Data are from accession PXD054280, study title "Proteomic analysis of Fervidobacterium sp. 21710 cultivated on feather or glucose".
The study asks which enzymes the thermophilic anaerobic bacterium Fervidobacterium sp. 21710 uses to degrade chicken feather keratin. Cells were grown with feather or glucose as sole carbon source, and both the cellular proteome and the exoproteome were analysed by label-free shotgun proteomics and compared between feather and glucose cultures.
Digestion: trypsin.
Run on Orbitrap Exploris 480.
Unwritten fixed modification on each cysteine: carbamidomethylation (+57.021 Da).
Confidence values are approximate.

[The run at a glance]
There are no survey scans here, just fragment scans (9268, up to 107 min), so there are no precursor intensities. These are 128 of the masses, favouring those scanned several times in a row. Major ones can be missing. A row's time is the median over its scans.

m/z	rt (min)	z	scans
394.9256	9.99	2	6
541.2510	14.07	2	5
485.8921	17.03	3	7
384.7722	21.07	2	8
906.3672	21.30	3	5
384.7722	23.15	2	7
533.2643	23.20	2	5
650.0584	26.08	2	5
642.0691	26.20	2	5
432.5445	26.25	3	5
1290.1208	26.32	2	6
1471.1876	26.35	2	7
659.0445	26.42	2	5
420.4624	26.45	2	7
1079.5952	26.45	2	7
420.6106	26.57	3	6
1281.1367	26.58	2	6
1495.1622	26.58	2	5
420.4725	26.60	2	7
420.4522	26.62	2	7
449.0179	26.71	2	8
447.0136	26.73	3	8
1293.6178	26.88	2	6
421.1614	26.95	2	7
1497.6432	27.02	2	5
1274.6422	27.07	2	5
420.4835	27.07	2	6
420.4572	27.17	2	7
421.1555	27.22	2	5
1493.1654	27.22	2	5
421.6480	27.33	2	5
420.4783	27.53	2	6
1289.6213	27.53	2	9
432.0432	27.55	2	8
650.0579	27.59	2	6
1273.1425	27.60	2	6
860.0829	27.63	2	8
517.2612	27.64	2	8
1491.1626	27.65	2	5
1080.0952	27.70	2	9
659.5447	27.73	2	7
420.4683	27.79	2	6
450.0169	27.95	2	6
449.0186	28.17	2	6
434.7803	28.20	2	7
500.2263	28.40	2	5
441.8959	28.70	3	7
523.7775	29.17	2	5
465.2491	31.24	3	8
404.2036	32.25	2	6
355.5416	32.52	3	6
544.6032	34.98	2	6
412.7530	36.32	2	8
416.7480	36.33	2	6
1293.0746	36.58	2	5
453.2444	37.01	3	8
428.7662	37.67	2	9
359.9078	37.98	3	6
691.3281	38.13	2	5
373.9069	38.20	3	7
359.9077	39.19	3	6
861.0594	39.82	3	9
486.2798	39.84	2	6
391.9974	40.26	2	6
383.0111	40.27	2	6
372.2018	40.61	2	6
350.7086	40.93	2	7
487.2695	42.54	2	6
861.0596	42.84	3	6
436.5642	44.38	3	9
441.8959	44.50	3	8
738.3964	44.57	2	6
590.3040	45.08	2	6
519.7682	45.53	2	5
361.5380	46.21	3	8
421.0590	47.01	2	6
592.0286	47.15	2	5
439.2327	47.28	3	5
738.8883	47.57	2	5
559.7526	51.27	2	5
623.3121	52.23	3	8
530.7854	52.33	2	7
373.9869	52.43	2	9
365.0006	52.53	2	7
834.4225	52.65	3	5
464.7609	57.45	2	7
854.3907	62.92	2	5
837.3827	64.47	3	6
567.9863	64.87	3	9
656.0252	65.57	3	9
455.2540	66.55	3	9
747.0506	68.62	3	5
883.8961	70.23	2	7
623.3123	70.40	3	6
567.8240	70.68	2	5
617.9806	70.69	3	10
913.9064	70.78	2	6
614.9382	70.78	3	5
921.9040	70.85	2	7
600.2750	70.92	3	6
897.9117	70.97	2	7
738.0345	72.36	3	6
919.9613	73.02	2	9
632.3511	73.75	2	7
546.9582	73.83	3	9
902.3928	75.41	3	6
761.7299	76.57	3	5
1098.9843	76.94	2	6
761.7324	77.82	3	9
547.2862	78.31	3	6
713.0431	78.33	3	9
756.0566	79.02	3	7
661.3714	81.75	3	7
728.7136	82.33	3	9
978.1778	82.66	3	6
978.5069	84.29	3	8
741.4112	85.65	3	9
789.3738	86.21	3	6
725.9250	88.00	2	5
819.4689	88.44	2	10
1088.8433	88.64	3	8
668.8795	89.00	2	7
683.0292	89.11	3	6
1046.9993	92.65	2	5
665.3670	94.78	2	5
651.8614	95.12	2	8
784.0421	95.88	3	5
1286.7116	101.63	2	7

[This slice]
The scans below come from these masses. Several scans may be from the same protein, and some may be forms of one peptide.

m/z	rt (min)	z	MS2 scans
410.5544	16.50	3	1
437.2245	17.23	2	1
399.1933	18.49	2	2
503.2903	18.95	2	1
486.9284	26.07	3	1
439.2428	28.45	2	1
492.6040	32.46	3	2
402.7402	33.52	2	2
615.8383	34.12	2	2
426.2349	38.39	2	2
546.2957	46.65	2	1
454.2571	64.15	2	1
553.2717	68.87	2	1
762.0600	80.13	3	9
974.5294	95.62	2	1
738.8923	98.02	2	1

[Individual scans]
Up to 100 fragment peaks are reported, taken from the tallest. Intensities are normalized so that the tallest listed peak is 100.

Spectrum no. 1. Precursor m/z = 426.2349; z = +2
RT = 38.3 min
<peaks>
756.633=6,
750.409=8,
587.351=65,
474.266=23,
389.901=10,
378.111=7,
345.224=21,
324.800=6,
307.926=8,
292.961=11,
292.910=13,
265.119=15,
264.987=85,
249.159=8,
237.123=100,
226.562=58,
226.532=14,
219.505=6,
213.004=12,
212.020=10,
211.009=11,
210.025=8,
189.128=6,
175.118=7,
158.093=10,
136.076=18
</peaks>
Ranked matches:
1. TYIEGLR, high, 99%
Ion assignments:
136.076 → Imm-Y
158.093 → y1-NH3
175.118 → y1
237.123 → a2
265.119 → b2
345.224 → y3
474.266 → y4
587.351 → y5
750.409 → y6

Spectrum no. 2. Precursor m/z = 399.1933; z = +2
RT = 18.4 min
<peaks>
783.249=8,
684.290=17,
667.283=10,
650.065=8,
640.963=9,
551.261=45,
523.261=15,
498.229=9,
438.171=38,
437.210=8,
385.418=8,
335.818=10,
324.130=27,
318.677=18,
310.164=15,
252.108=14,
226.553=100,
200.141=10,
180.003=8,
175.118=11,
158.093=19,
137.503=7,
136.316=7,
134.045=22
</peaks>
Ranked matches: no confident match

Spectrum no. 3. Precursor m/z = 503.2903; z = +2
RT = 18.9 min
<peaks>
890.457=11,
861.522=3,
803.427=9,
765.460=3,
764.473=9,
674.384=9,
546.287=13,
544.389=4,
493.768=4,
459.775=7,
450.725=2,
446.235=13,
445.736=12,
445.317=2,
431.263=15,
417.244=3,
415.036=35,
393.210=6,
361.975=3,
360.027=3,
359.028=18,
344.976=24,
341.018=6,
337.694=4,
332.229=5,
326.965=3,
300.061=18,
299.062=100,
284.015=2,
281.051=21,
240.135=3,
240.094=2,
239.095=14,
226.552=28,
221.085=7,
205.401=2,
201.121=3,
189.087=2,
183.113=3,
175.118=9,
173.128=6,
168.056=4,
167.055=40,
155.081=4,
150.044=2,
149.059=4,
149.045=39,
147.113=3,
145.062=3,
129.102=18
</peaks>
Ranked matches:
1. SGPGYVIGKK, fairly high, 90%
Ion assignments:
129.102 → y1-H2O
145.062 → b2
147.113 → y1
332.229 → y3
431.263 → y8++
445.317 → y4
459.775 → y9++
544.389 → y5
764.473 → y7
861.522 → y8

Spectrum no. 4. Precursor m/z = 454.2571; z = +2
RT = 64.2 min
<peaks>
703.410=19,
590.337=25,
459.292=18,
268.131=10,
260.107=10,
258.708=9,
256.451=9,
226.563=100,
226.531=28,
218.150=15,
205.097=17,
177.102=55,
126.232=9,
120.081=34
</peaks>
Ranked matches:
1. GFLMGALAK, high, 99%
Ion assignments:
120.081 → Imm-F
177.102 → a2
205.097 → b2
218.150 → y2
260.107 → MGA internal
459.292 → y5
590.337 → y6
703.410 → y7

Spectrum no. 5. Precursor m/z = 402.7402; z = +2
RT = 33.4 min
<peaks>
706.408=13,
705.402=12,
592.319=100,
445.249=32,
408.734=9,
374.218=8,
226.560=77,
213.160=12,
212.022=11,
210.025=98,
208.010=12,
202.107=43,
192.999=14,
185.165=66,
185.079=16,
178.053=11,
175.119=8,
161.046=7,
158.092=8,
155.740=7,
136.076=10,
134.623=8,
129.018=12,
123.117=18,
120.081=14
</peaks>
Ranked matches:
1. VLFAQAR, high, 99%
Ion assignments:
120.081 → Imm-F
158.092 → y1-NH3
175.119 → y1
185.165 → a2
213.160 → b2
374.218 → y3
445.249 → y4
592.319 → y5
705.402 → y6

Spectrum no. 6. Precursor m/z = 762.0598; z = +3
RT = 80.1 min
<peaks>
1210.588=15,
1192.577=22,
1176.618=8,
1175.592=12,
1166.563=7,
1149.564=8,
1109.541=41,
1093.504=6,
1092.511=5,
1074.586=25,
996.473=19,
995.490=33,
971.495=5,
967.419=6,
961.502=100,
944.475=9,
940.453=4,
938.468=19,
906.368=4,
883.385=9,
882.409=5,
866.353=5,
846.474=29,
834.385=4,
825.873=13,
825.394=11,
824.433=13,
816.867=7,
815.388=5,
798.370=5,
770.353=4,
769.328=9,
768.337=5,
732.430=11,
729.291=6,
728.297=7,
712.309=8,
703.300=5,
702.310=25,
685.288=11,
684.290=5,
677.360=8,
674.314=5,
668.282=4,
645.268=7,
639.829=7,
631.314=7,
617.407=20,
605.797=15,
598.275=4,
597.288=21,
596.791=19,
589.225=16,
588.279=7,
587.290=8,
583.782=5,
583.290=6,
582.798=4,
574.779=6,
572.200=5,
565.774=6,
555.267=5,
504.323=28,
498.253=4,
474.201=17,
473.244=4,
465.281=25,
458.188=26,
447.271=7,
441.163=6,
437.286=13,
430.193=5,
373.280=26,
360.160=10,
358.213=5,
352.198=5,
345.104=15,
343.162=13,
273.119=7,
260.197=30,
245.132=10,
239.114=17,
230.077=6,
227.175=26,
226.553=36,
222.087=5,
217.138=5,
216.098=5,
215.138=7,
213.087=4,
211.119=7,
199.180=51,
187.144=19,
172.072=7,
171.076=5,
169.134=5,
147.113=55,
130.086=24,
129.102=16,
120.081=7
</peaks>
Ranked matches: no peptide assigned

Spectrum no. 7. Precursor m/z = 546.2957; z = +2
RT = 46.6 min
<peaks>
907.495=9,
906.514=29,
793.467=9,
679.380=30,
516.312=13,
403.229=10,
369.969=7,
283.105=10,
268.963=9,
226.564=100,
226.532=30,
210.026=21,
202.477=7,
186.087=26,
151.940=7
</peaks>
Ranked matches:
1. GQNLYIEVR, high, 99%
Ion assignments:
186.087 → b2
283.105 → b3-NH3
403.229 → y3
516.312 → y4
679.380 → y5
906.514 → y7

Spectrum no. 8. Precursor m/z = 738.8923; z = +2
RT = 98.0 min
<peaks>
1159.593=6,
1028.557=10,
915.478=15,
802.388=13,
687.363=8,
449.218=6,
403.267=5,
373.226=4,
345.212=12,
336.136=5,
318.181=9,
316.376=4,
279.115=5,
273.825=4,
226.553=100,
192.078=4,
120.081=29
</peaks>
Ranked matches:
1. LGFMLLDLNDPTK, high, 99%
Ion assignments:
120.081 → Imm-F
279.115 → FM internal
318.181 → b3
336.136 → GFM internal
345.212 → y3
449.218 → b4
687.363 → y6
802.388 → y7
915.478 → y8
1028.557 → y9
1159.593 → y10

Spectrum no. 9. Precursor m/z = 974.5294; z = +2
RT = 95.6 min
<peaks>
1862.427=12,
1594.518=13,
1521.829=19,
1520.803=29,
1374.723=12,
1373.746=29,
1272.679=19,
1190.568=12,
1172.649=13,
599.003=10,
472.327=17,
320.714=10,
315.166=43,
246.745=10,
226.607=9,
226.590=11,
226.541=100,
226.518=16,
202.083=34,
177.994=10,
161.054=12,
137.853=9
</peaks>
Ranked matches:
1. SNLLFTTGSQQALDLLAR, fairly high, 90%
Ion assignments:
202.083 → b2
315.166 → b3
472.327 → y4
1272.679 → y12
1373.746 → y13
1520.803 → y14

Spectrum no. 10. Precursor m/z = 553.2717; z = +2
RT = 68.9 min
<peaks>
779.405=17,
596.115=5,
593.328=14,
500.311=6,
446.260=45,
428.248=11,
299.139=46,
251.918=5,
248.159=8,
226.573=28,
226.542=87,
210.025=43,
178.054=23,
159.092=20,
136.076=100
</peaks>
Ranked matches:
1. YYWFPTTK, high, 99%
Ion assignments:
136.076 → Imm-Y
159.092 → Imm-W
248.159 → y2
299.139 → a2
428.248 → y4-H2O
446.260 → y4
593.328 → y5
779.405 → y6

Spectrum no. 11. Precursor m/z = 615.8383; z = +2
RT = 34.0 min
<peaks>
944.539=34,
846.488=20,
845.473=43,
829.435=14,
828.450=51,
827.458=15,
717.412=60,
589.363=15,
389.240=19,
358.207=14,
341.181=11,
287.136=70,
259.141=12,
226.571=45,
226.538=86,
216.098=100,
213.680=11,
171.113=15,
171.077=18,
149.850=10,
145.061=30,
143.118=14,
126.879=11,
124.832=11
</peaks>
Ranked matches:
1. SGAAVQGATVELK, high, 99%
Ion assignments:
143.118 → AV-CO internal
145.061 → b2
171.113 → AV internal
216.098 → b3
259.141 → a4
287.136 → b4
389.240 → y3
589.363 → y5
717.412 → y7
827.458 → y8-H2O
828.450 → y8-NH3
845.473 → y8
944.539 → y9

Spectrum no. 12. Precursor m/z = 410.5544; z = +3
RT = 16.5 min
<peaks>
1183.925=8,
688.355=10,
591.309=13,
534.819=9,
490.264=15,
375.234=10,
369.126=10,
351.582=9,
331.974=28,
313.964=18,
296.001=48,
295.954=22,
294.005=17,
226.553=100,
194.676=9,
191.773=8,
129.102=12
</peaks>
Ranked matches:
1. VEKANPTDISR, fairly high, 90%
Ion assignments:
375.234 → y3
490.264 → y4
591.309 → y5
688.355 → y6

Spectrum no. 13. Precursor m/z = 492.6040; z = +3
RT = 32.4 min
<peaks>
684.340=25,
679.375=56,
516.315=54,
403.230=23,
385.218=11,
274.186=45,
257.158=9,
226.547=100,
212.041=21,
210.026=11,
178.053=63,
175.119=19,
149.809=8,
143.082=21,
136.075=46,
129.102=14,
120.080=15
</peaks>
Relative to scan 7, the neutral mass is about 384.21 Da heavier. Shared peaks include scan 7's y3, y4 and y5.
Ranked matches:
1. AANKGQNLYIEVR, high, 99%
Ion assignments:
136.075 → Imm-Y
143.082 → b2
175.119 → y1
257.158 → y2-NH3
274.186 → y2
385.218 → b4
403.230 → y3
516.315 → y4
679.375 → y5
684.340 → b7

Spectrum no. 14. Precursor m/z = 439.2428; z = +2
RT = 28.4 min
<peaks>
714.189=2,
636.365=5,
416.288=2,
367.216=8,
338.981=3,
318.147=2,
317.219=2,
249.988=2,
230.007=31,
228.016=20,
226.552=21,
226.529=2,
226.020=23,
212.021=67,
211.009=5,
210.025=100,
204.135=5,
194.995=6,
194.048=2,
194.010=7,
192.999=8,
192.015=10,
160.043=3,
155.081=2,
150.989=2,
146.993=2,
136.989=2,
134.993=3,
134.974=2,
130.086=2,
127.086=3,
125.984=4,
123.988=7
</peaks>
Compared with scan 3, the neutral mass is about 128.10 Da lighter. Moved by the same mass, divided by the ion's charge: scan 3's y3 to 204.135 (y2 here), y4 to 317.219 (y3 here), y5 to 416.288 (y4 here), y8++ to 367.216 (y7++ here).
Ranked matches:
1. SGPGYVIGK, fairly high, 90%
Ion assignments:
130.086 → y1-NH3
204.135 → y2
317.219 → y3
367.216 → y7++
416.288 → y4

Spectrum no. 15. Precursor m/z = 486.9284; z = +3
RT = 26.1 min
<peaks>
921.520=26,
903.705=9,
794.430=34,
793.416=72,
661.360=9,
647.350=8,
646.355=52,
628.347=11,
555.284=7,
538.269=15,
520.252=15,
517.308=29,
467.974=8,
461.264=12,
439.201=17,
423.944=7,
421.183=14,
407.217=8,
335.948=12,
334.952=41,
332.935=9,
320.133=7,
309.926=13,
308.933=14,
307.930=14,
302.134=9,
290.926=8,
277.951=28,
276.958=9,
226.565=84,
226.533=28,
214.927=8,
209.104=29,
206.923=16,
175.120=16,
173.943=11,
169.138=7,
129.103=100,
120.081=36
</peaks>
Ranked matches:
1. HAETVKFETQLR, high, 99%
Ion assignments:
120.081 → Imm-F
175.120 → y1
209.104 → b2
302.134 → AET internal
320.133 → b3-H2O
407.217 → b7++
421.183 → b4-H2O
439.201 → b4
461.264 → y7++
517.308 → y4
520.252 → b5-H2O
538.269 → b5
628.347 → y5-H2O
646.355 → y5
661.360 → y11++
793.416 → y6
921.520 → y7

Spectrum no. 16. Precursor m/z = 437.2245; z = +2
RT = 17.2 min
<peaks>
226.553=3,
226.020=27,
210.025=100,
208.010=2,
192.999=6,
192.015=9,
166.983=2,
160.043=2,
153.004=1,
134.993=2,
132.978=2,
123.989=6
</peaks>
Ranked matches:
1. ANPTDISR, low, 60%
Ion assignments: none made

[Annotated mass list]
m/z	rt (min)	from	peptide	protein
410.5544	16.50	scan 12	VEKANPTDISR	pulA
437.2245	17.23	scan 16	ANPTDISR (uncertain)	pulA, if the peptide is right
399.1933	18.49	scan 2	unlabelled	-
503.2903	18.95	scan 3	SGPGYVIGKK	Uncharacterized protein (A0A7C4VVU8)
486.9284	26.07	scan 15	HAETVKFETQLR	a variant or close relative of Uncharacterized protein (A0A7C4VVU8)
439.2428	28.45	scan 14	SGPGYVIGK	Uncharacterized protein (A0A7C4VVU8)
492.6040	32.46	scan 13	AANKGQNLYIEVR	Uncharacterized protein (A0A7C4VVU8)
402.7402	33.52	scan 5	VLFAQAR	pulA
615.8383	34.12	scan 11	SGAAVQGATVELK	Uncharacterized protein (A0A7C4VVU8)
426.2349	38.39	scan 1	TYIEGLR	Uncharacterized protein (A0A7C4VVU8)
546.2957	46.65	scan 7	GQNLYIEVR	Uncharacterized protein (A0A7C4VVU8)
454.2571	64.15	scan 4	GFLMGALAK	pulA
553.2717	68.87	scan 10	YYWFPTTK	Uncharacterized protein (A0A7C4VVU8)
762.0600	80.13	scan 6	unlabelled	-
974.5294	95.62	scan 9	SNLLFTTGSQQALDLLAR	PLP-dependent aminotransferase family protein (A0A7V4KBL5)
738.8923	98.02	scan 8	LGFMLLDLNDPTK	Glycosidase (A0A832IM57)

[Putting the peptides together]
- Scans 1, 3, 7, 10, 11, 13, 14 and 15: 8 peptides of Uncharacterized protein (ENT72_05030, A0A7C4VVU8, Fervidobacterium pennivorans) or of its close relatives.
- Scans 4, 5 and 12: 3 peptides of pullulanase (pulA, Q9XDB5, Fervidobacterium pennivorans). These scans cover residues 135-141, 175-185 and 615-623 of its 849 residues. Scan 16 may belong here too.